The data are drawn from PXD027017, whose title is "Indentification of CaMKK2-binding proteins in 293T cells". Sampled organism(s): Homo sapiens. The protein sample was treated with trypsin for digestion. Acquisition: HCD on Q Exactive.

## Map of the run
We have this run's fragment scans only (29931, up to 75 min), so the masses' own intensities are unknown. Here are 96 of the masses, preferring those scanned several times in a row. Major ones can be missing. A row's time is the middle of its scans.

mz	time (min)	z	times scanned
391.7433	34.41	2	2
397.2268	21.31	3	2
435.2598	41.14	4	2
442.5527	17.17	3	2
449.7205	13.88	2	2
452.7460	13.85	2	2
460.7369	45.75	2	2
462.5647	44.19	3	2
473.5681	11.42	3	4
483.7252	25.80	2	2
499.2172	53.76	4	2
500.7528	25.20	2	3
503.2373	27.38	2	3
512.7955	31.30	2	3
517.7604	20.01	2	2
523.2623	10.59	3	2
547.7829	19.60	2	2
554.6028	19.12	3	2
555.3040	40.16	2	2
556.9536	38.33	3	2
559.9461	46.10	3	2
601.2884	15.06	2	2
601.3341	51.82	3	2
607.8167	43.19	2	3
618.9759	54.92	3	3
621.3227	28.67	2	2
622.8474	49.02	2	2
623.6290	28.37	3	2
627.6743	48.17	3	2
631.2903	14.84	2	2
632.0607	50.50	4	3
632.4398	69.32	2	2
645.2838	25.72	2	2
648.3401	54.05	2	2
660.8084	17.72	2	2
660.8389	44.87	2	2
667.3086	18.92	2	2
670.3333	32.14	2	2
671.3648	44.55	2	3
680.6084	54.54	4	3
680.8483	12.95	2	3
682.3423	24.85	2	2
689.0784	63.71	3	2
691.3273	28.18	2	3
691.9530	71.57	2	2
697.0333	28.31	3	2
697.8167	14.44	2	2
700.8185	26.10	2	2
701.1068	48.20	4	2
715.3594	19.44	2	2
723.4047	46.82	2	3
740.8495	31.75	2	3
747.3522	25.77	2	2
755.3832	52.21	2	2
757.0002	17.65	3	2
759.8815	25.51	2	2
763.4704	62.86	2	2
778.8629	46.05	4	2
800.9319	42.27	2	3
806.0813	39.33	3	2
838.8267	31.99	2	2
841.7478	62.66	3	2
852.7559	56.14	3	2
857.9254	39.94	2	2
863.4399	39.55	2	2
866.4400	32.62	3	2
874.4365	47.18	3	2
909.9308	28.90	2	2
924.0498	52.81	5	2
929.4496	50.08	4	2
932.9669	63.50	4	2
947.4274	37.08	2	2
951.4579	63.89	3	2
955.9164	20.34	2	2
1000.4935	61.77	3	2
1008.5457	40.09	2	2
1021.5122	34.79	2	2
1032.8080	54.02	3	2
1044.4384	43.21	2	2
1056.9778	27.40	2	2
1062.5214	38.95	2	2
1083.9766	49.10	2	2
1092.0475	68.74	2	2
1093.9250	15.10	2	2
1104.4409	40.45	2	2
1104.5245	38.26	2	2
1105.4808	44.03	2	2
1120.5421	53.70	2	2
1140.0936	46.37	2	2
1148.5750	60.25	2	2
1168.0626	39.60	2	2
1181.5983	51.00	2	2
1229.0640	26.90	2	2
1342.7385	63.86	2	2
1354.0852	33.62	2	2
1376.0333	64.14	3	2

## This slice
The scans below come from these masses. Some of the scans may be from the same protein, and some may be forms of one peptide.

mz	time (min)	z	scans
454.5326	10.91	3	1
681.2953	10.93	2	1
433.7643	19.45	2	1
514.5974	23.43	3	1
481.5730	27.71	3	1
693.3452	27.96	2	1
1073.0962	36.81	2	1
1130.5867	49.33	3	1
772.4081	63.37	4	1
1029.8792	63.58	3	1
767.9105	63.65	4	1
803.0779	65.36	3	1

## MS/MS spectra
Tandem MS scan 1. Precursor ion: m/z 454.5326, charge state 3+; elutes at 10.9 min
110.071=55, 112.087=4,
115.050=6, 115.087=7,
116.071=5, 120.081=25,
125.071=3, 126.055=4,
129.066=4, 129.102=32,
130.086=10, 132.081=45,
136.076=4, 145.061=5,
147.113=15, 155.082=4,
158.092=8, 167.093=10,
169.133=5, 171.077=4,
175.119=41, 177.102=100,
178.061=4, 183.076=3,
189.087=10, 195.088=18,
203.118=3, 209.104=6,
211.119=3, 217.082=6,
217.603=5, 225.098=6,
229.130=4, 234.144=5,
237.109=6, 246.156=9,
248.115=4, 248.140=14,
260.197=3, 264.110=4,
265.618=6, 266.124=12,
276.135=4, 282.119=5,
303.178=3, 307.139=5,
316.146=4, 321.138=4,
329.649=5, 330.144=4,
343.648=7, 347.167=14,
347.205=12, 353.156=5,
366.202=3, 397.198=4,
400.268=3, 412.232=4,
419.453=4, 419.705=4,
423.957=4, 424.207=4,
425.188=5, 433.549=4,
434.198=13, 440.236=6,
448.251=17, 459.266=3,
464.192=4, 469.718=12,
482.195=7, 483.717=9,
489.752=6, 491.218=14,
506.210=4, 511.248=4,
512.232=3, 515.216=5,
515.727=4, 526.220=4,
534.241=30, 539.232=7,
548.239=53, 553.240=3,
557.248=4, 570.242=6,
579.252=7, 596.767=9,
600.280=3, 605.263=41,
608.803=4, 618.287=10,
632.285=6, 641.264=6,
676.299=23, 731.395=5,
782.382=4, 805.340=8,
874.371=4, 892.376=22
Fragment matches: 110.071 is immonium H | 112.087 is immonium R-NH3 | 115.050 is int GG | 120.081 is immonium F | 129.066 is int AG | 145.061 is int GS | 158.092 is y1-NH3+ | 167.093 is int GH-CO | 175.119 is y1+ | 177.102 is a1+ | 189.087 is int SE-CO | 195.088 is int GH | 217.082 is int SE | 217.603 is y4++ | 225.098 is int HS | 237.109 is y5-H2O++ | 248.140 is a2+ | 264.110 is int GHS-H2O | 265.618 is y6-H2O++ | 266.124 is int AGH | 276.135 is b2+ | 282.119 is int GHS | 329.649 is y8-H2O++ | 330.144 is y3-NH3+ | 343.648 is b6++ | 347.167 is y3+ | 353.156 is int AGHS | 434.198 is y4+ | 491.218 is y5+ | 506.210 is y11-H2O++ | 515.216 is y11++ | 539.232 is b5-H2O+ | 548.239 is y6+ | 557.248 is b5+ | 570.242 is y13-H2O++ | 579.252 is y13++ | 605.263 is y7+ | 676.299 is y8+ | 805.340 is y9+ | 874.371 is y10-H2O+ | 892.376 is y10+
Hits:
  (cam)-FAGHSEAGGGSGDR: fairly high, 85%

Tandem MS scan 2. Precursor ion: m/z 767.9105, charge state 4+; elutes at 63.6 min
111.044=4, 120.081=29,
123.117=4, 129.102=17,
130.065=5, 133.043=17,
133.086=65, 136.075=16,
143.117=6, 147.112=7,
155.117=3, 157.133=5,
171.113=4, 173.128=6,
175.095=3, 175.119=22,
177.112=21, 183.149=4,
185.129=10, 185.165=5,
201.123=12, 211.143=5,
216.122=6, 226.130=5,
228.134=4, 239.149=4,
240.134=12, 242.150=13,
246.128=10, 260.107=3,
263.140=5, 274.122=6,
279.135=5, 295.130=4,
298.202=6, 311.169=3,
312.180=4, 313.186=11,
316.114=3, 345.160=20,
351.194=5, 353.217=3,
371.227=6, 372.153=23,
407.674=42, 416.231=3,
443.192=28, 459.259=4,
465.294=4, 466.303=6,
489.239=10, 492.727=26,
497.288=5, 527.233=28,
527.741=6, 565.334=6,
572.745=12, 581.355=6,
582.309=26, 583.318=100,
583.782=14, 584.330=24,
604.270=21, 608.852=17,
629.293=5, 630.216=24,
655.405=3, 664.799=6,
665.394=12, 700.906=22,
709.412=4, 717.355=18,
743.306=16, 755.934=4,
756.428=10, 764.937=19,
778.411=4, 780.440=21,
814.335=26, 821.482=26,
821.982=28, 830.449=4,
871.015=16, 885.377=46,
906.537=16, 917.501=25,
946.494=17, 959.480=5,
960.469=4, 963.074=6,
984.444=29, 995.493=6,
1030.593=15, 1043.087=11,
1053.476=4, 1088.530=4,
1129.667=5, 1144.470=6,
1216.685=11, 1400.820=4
Fragment matches: 133.043 is immonium C(cam) | 175.119 is y1+ | 242.150 is int AAV | 312.180 is y2+ | 313.186 is int QIA | 345.160 is int C(cam)LA | 371.227 is int ALSV | 459.259 is y8++ | 565.334 is y10++ | 581.355 is y5+ | 608.852 is y11++ | 630.216 is b5+ | 665.394 is y12++ | 700.906 is y13++ | 709.412 is y6+ | 743.306 is b6+ | 755.934 is y14-H2O++ | 756.428 is y14-NH3++ | 764.937 is y14++ | 780.440 is y7+ | 814.335 is b7+ | 821.482 is y15++ | 821.982 is y15++ M+1 | 871.015 is y16++ | 885.377 is b8+ | 906.537 is y17++ | 917.501 is y8+ | 963.074 is y18++ | 984.444 is b9+ | 1030.593 is y9+ | 1043.087 is y19++ | 1129.667 is y10+ | 1144.470 is b10+ | 1216.685 is y11+ | 1400.820 is y13+
Hits:
  M(ox)NE(-h2o)EQIAAVC(cam)LAVLQALSVLHAQGVIHR: low, 45%
  M(ox)NEE(-h2o)QIAAVC(cam)LAVLQALSVLHAQGVIHR: low, 45%
Same sequence; the site is what is uncertain.

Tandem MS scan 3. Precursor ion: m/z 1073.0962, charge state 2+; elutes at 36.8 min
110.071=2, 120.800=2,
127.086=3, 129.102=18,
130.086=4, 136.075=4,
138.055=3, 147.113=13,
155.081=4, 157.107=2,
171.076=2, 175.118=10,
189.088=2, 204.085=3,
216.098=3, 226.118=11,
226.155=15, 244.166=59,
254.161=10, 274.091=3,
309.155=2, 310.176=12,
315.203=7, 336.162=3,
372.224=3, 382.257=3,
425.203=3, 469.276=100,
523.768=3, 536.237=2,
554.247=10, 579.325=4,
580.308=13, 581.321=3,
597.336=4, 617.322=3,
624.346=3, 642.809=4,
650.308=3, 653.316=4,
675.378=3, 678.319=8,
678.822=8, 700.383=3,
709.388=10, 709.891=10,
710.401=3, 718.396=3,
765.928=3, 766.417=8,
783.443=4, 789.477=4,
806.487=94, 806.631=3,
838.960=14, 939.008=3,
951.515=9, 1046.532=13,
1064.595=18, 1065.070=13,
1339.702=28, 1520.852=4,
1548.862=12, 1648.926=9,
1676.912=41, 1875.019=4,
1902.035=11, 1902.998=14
Fragment matches: 127.086 is int PG-CO | 129.102 is y1-H2O+ | 130.086 is y1-NH3+ | 147.113 is y1+ | 155.081 is int PG | 171.076 is int TS-H2O | 189.088 is int TS | 226.118 is int QP | 226.155 is y2-H2O+ | 244.166 is y2+ | 254.161 is b2+ | 315.203 is y3+ | 372.224 is y4+ | 382.257 is b3+ | 469.276 is y5+ | 580.308 is y6-NH3+ | 597.336 is y6+ | 624.346 is b11++ | 709.388 is b13-H2O++ | 709.891 is b13-H2O++ M+1 | 718.396 is b13++ | 765.928 is b14-H2O++ | 766.417 is b14-NH3++ | 806.487 is b7+ | 838.960 is b15++ | 951.515 is b18++ | 1339.702 is y13+ | 1520.852 is a14+ | 1548.862 is b14+ | 1648.926 is a15+ | 1676.912 is b15+ | 1875.019 is y18-NH3+ | 1902.035 is b18+
Hits:
  RPKPLVDPAC(cam)ITSIQPGAPK: high, 99%

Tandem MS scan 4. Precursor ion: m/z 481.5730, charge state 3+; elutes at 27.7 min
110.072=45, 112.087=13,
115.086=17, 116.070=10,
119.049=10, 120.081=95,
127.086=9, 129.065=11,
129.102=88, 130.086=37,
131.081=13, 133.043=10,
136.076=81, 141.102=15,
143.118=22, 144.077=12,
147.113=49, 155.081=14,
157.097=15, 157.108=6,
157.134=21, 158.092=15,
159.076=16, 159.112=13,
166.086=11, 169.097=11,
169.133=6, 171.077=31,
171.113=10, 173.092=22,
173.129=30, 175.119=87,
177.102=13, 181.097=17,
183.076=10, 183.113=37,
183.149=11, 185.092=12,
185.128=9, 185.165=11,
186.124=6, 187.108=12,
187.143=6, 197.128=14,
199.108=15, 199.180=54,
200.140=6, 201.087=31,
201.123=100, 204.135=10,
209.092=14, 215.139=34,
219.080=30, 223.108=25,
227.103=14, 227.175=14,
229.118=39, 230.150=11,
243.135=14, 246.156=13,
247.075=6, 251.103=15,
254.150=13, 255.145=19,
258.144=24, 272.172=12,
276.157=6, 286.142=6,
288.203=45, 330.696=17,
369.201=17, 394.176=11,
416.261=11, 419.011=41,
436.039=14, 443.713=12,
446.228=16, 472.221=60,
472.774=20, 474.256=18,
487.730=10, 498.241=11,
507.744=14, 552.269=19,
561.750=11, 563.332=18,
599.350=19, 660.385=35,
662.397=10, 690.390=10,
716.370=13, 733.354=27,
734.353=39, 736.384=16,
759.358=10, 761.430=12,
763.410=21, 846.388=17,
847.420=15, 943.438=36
Fragment matches: 110.072 is immonium H | 112.087 is immonium R-NH3 | 120.081 is immonium F | 157.108 is y1-H2O+ | 158.092 is y1-NH3+ | 175.119 is y1+ | 201.123 is a2+ | 229.118 is b2+ | 369.201 is y2+ | 472.221 is y7++ | 498.241 is y3+ | 507.744 is y8++ | 759.358 is y5+ | 846.388 is y6+ | 943.438 is y7+
Hits:
  VEISAPSNFEH(cam)R: fairly high, 90%

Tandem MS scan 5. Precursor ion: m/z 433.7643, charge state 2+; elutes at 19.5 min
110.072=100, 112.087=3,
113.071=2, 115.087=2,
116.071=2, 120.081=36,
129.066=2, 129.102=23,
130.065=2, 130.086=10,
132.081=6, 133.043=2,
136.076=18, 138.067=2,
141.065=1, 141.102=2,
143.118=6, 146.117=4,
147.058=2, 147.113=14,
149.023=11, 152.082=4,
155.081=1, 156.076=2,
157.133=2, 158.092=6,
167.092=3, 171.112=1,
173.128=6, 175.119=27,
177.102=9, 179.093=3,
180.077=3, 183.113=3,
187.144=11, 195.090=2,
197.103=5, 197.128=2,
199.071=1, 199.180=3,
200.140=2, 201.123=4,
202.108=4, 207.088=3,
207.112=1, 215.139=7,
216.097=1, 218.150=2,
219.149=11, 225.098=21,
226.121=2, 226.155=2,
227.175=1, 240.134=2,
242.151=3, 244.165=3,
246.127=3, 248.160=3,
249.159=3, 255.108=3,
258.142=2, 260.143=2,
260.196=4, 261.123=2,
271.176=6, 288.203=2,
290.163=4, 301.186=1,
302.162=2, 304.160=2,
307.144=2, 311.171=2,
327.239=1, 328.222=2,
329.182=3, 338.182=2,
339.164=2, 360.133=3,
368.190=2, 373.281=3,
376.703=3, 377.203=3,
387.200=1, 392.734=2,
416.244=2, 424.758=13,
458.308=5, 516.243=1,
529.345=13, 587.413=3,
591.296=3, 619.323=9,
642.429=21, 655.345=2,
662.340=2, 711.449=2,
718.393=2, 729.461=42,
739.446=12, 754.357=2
Fragment matches: 110.072 is immonium H | 112.087 is immonium R-NH3 | 129.066 is int AG | 143.118 is int GI-CO | 158.092 is y1-NH3+ | 171.112 is int GI | 173.128 is int SI-CO | 175.119 is y1+ | 183.113 is int SI-H2O | 197.103 is a2+ | 199.180 is int II-CO | 201.123 is int SI | 207.088 is b2-H2O+ | 225.098 is b2+ | 227.175 is int II | 242.151 is int IAG | 271.176 is y2-NH3+ | 288.203 is y2+ | 290.163 is b6++ | 329.182 is int SIAG | 338.182 is b3+ | 424.758 is parent-H2O++ | 458.308 is y4+ | 529.345 is y5+ | 642.429 is y6+ | 711.449 is y7-H2O+ | 729.461 is y7+
Hits:
  HSIAGIIR: high, 99%

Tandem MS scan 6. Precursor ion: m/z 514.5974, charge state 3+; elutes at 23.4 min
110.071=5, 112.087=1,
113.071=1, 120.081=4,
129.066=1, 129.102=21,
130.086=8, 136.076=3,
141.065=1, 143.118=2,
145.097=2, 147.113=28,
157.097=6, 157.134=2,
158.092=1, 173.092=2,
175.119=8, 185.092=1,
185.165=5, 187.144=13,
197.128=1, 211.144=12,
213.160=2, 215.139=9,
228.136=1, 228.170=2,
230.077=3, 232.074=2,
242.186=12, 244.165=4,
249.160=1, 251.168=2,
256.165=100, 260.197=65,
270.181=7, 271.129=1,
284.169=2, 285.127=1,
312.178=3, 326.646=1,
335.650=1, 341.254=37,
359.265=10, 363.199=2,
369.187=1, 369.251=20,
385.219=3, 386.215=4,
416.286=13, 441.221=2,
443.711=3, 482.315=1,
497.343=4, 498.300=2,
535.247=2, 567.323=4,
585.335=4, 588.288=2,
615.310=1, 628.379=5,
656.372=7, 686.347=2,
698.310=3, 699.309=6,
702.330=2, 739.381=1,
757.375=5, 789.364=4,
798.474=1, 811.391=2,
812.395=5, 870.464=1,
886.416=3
Fragment matches: 110.071 is immonium H | 112.087 is immonium R-NH3 | 120.081 is b2-NH3++ | 158.092 is y1-NH3+ | 175.119 is y1+ | 284.169 is b5-H2O++ | 312.178 is y2+ | 385.219 is b3+ | 441.221 is y3+ | 443.711 is y7++ | 498.300 is b4+ | 567.323 is b5-H2O+ | 585.335 is b5+ | 588.288 is y4+ | 628.379 is a6+ | 656.372 is b6+ | 702.330 is y5+ | 789.364 is y6+ | 886.416 is y7+
Hits:
  RVEISAPSNFEHR: fairly high, 90%

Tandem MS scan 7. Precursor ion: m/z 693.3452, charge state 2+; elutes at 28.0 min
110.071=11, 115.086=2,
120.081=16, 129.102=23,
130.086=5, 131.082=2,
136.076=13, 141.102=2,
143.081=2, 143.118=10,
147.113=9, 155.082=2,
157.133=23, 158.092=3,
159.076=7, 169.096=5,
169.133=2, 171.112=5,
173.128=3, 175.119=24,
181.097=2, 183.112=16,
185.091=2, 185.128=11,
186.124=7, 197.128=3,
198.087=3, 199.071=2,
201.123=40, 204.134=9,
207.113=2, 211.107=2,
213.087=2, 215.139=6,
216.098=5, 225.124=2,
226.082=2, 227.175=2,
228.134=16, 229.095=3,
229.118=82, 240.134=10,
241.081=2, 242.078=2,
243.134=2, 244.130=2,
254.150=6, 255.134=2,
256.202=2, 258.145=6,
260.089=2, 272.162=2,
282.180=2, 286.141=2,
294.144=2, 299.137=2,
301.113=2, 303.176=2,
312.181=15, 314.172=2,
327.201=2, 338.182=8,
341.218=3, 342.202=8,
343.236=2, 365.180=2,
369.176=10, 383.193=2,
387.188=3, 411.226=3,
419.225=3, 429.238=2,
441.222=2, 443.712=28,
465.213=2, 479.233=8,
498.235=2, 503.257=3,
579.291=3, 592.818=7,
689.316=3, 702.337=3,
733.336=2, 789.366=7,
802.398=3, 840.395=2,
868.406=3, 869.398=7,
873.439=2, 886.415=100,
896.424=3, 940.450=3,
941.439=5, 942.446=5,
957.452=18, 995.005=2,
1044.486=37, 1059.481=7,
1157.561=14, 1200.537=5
Against scan 4, the neutral mass is about 57.02 Da lighter. Recurring here: scan 4's b2+ and y1+. Shifted by that mass: scan 4's y2+ to 312.181, y3+ to 441.222, y5+ to 702.337, y6+ to 789.366, y7+ to 886.415.
Fragment matches: 110.071 is immonium H | 120.081 is immonium F | 141.102 is int AP-CO | 158.092 is y1-NH3+ | 169.096 is int AP | 175.119 is y1+ | 185.091 is int PS | 201.123 is a2+ | 211.107 is b2-H2O+ | 215.139 is int EI-CO | 225.124 is int EI-H2O | 229.118 is b2+ | 243.134 is int EI | 254.150 is int ISA-H2O | 272.162 is int ISA | 299.137 is int PSN | 312.181 is y2+ | 342.202 is b3+ | 411.226 is b4-H2O+ | 429.238 is b4+ | 441.222 is y3+ | 443.712 is y7++ | 479.233 is y8++ | 579.291 is y10++ | 702.337 is y5+ | 789.366 is y6+ | 868.406 is y7-H2O+ | 869.398 is y7-NH3+ | 886.415 is y7+ | 957.452 is y8+ | 1044.486 is y9+ | 1157.561 is y10+
Hits:
  VEISAPSNFEHR: high, 99%
Likely also present: TGGTQTDLFTC(cam)GK, charge 2, m/z 693.32; its peaks: 147.113 is y1+ | 159.076 is b2+ | 204.134 is y2+ | 216.098 is b3+ | 465.213 is y4+ | 840.395 is y7+ | 941.439 is y8+

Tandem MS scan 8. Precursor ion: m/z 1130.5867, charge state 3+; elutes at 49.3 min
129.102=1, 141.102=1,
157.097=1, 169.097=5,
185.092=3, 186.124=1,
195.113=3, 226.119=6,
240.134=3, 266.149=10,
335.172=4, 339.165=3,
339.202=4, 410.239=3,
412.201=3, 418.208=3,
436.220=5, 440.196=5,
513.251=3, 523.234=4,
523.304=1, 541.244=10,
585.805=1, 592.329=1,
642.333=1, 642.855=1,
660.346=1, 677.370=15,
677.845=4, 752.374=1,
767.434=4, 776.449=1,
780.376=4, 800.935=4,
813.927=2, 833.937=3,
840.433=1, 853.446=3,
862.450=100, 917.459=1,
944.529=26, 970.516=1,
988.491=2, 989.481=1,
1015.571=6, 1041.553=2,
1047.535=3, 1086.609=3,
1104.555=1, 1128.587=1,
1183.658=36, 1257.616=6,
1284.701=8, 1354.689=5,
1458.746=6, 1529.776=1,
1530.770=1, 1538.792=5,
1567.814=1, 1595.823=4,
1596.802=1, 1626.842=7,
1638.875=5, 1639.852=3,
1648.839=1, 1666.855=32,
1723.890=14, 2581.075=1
Fragment matches: 129.102 is int GV-CO | 141.102 is int AP-CO | 157.097 is int GV | 169.097 is int AP | 185.092 is int PS | 195.113 is int PP | 226.119 is b3+ | 240.134 is int PAA | 266.149 is int APP | 339.165 is int PSPG | 339.202 is int PQL | 410.239 is int PQLA | 440.196 is int PPAC(pam) | 523.304 is y5+ | 541.244 is int PPAC(pam)T | 592.329 is y13++ | 642.855 is y14++ | 660.346 is y7-NH3+ | 677.370 is y7+ | 677.845 is b15++ | 776.449 is y8+ | 813.927 is y17++ | 833.937 is b18++ | 853.446 is y18-H2O++ | 862.450 is y18++ | 944.529 is y10+ | 970.516 is b11+ | 1015.571 is y11+ | 1041.553 is b12+ | 1086.609 is y12+ | 1128.587 is b13+ | 1183.658 is y13+ | 1257.616 is b14+ | 1284.701 is y14+ | 1354.689 is b15+ | 1458.746 is y15+ | 1529.776 is y16+ | 1530.770 is y32-NH3++ | 1567.814 is a17+ | 1595.823 is b17+ | 1626.842 is y17+ | 1648.839 is b18-H2O+ | 1666.855 is b18+ | 1723.890 is y18+
Hits:
  GAPSPGVLGPHASEPQLAPPAC(pam)TPAAPAVPGPPGPR: fairly high, 90%

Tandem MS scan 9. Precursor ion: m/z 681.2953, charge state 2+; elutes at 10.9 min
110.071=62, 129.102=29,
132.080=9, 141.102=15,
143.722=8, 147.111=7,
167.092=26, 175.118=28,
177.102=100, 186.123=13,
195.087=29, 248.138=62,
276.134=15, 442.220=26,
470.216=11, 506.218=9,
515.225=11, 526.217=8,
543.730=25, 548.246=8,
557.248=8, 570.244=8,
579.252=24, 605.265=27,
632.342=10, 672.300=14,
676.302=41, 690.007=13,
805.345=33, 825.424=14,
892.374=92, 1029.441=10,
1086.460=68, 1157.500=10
The same neutral mass as scan 1, at another charge and at about the same time. Shared peaks include that scan's y1+, y6+, y7+, y8+, y9+, y10+, y11++ and y13++.
Fragment matches: 110.071 is immonium H | 167.092 is int GH-CO | 175.118 is y1+ | 177.102 is a1+ | 195.087 is int GH | 248.138 is a2+ | 276.134 is b2+ | 442.220 is a4+ | 470.216 is b4+ | 506.218 is y11-H2O++ | 515.225 is y11++ | 543.730 is y12++ | 548.246 is y6+ | 557.248 is b5+ | 570.244 is y13-H2O++ | 579.252 is y13++ | 605.265 is y7+ | 672.300 is parent-H2O++ | 676.302 is y8+ | 805.345 is y9+ | 892.374 is y10+ | 1029.441 is y11+ | 1086.460 is y12+ | 1157.500 is y13+
Hits:
  (cam)-FAGHSEAGGGSGDR: fairly high, 85%

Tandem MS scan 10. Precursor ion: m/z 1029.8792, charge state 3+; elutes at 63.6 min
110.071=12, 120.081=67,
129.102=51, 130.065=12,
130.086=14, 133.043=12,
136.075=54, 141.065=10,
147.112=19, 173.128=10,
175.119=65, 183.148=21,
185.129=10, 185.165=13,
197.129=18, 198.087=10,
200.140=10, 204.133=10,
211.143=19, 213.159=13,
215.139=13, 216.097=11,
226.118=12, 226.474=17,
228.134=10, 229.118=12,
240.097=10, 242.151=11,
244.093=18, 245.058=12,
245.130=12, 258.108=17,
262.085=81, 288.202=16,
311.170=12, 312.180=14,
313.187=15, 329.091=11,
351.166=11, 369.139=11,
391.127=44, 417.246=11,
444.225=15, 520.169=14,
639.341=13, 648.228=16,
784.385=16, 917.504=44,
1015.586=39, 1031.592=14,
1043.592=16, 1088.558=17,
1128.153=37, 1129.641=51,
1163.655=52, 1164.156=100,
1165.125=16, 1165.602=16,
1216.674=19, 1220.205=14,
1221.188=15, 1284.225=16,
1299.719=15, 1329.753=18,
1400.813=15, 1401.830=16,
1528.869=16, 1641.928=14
Fragment matches: 110.071 is immonium H | 133.043 is immonium C(cam) | 175.119 is y1+ | 198.087 is b2-CH4SO+ | 242.151 is int AAV | 245.058 is b2-NH3+ | 262.085 is b2+ | 312.180 is y2+ | 313.187 is int QIA | 391.127 is b3+ | 444.225 is int AVC(cam)L | 520.169 is b4+ | 648.228 is b5+ | 917.504 is y8+ | 1128.153 is y21++ | 1129.641 is y10+ | 1163.655 is y22++ | 1164.156 is y22++ M+1 | 1216.674 is y11+ | 1220.205 is y23++ | 1284.225 is y24++ | 1329.753 is y12+ | 1400.813 is y13+ | 1528.869 is y14+ | 1641.928 is y15+
Hits:
  M(ox)NEEQIAAVC(cam)LAVLQALSVLHAQGVIHR selected as M+1: high, 99%

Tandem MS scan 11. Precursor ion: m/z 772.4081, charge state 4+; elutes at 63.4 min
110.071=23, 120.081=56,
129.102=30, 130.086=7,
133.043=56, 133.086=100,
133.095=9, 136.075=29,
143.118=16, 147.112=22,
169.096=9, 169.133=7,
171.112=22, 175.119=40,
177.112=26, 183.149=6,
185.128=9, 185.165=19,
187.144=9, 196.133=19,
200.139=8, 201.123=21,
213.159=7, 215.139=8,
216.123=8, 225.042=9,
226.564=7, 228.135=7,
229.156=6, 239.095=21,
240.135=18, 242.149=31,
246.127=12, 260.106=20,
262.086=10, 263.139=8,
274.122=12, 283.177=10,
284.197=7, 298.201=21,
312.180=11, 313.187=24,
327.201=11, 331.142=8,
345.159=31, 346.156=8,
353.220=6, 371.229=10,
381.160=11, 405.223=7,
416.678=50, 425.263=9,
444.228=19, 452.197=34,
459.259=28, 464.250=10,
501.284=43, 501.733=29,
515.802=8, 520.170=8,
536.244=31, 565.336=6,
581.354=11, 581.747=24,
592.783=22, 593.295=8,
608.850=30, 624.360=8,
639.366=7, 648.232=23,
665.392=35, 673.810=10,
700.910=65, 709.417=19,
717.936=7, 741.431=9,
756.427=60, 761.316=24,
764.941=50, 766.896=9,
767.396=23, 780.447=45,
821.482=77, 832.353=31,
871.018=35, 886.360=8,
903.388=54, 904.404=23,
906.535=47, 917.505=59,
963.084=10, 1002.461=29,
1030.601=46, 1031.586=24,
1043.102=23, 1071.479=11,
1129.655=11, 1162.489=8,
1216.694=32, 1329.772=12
Fragment matches: 110.071 is immonium H | 133.043 is immonium C(cam) | 143.118 is int AV-CO | 171.112 is int AV | 175.119 is y1+ | 185.128 is int IA | 185.165 is int VL-CO | 201.123 is int LS | 213.159 is int VL | 242.149 is int QI | 246.127 is int C(cam)L-CO | 260.106 is int VC(cam) | 262.086 is b2+ | 274.122 is int C(cam)L | 284.197 is int LAV | 312.180 is y2+ | 313.187 is int QIA | 331.142 is int AVC(cam) | 345.159 is int C(cam)LA | 371.229 is int ALSV | 425.263 is y3+ | 444.228 is int AVC(cam)L | 459.259 is y8++ | 515.802 is y9++ | 520.170 is b4+ | 565.336 is y10++ | 581.354 is y5+ | 608.850 is y11++ | 648.232 is b5+ | 665.392 is y12++ | 700.910 is y13++ | 709.417 is y6+ | 756.427 is y14-NH3++ | 761.316 is b6+ | 764.941 is y14++ | 780.447 is y7+ | 821.482 is y15++ | 832.353 is b7+ | 871.018 is y16++ | 886.360 is b8-NH3+ | 903.388 is b8+ | 906.535 is y17++ | 917.505 is y8+ | 963.084 is y18++ | 1002.461 is b9+ | 1030.601 is y9+ | 1043.102 is y19++ | 1129.655 is y10+ | 1162.489 is b10+ | 1216.694 is y11+ | 1329.772 is y12+
Hits:
  M(ox)NEEQIAAVC(cam)LAVLQALSVLHAQGVIHR: high, 99%

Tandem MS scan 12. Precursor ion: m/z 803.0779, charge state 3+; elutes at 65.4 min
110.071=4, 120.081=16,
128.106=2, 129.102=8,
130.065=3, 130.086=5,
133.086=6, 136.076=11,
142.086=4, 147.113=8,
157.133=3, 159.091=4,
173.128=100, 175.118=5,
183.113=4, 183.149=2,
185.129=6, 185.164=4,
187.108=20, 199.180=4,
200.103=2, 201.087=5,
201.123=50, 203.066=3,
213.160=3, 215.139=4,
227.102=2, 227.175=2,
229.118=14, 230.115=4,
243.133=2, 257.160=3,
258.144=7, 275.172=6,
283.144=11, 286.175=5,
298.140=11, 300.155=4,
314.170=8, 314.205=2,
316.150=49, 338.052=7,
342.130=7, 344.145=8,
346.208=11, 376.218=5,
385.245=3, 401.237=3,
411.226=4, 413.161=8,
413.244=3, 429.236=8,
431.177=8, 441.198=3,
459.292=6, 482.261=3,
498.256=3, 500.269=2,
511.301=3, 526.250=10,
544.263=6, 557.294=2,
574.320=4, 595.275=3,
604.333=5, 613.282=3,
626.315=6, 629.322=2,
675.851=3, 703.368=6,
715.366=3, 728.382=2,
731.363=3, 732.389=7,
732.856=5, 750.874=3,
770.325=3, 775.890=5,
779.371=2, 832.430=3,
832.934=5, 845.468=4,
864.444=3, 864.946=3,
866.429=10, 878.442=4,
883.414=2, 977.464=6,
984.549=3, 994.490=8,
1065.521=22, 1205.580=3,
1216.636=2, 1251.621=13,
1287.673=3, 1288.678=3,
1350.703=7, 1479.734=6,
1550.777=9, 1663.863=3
Fragment matches: no ion series assigned
Hits: unassigned

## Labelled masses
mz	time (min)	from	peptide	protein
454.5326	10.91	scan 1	(cam)-FAGHSEAGGGSGDR	PAK4
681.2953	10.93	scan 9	(cam)-FAGHSEAGGGSGDR	PAK4
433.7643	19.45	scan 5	HSIAGIIR	FER
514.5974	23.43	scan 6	RVEISAPSNFEHR	PAK4
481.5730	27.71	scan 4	VEISAPSNFEH(cam)R	PAK4
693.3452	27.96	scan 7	VEISAPSNFEHR	PAK4
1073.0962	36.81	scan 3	RPKPLVDPAC(cam)ITSIQPGAPK	PAK4
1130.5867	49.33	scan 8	GAPSPGVLGPHASEPQLAPPAC(pam)TPAAPAVPGPPGPR	PAK4
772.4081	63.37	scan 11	M(ox)NEEQIAAVC(cam)LAVLQALSVLHAQGVIHR	PAK4
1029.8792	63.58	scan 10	M(ox)NEEQIAAVC(cam)LAVLQALSVLHAQGVIHR selected as M+1	PAK4
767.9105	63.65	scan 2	M(ox)NE(-h2o)EQIAAVC(cam)LAVLQALSVLHAQGVIHR (site uncertain)	PAK4
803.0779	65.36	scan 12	unlabelled	-

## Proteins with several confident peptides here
- Scans 1, 2, 3, 4, 6, 7, 8, 9, 10 and 11: 6 peptides of Serine/threonine-protein kinase PAK 4 (PAK4, O96013). These scans cover residues 8-20, 49-68, 138-151, 255-290 and 412-439 of its 591 residues.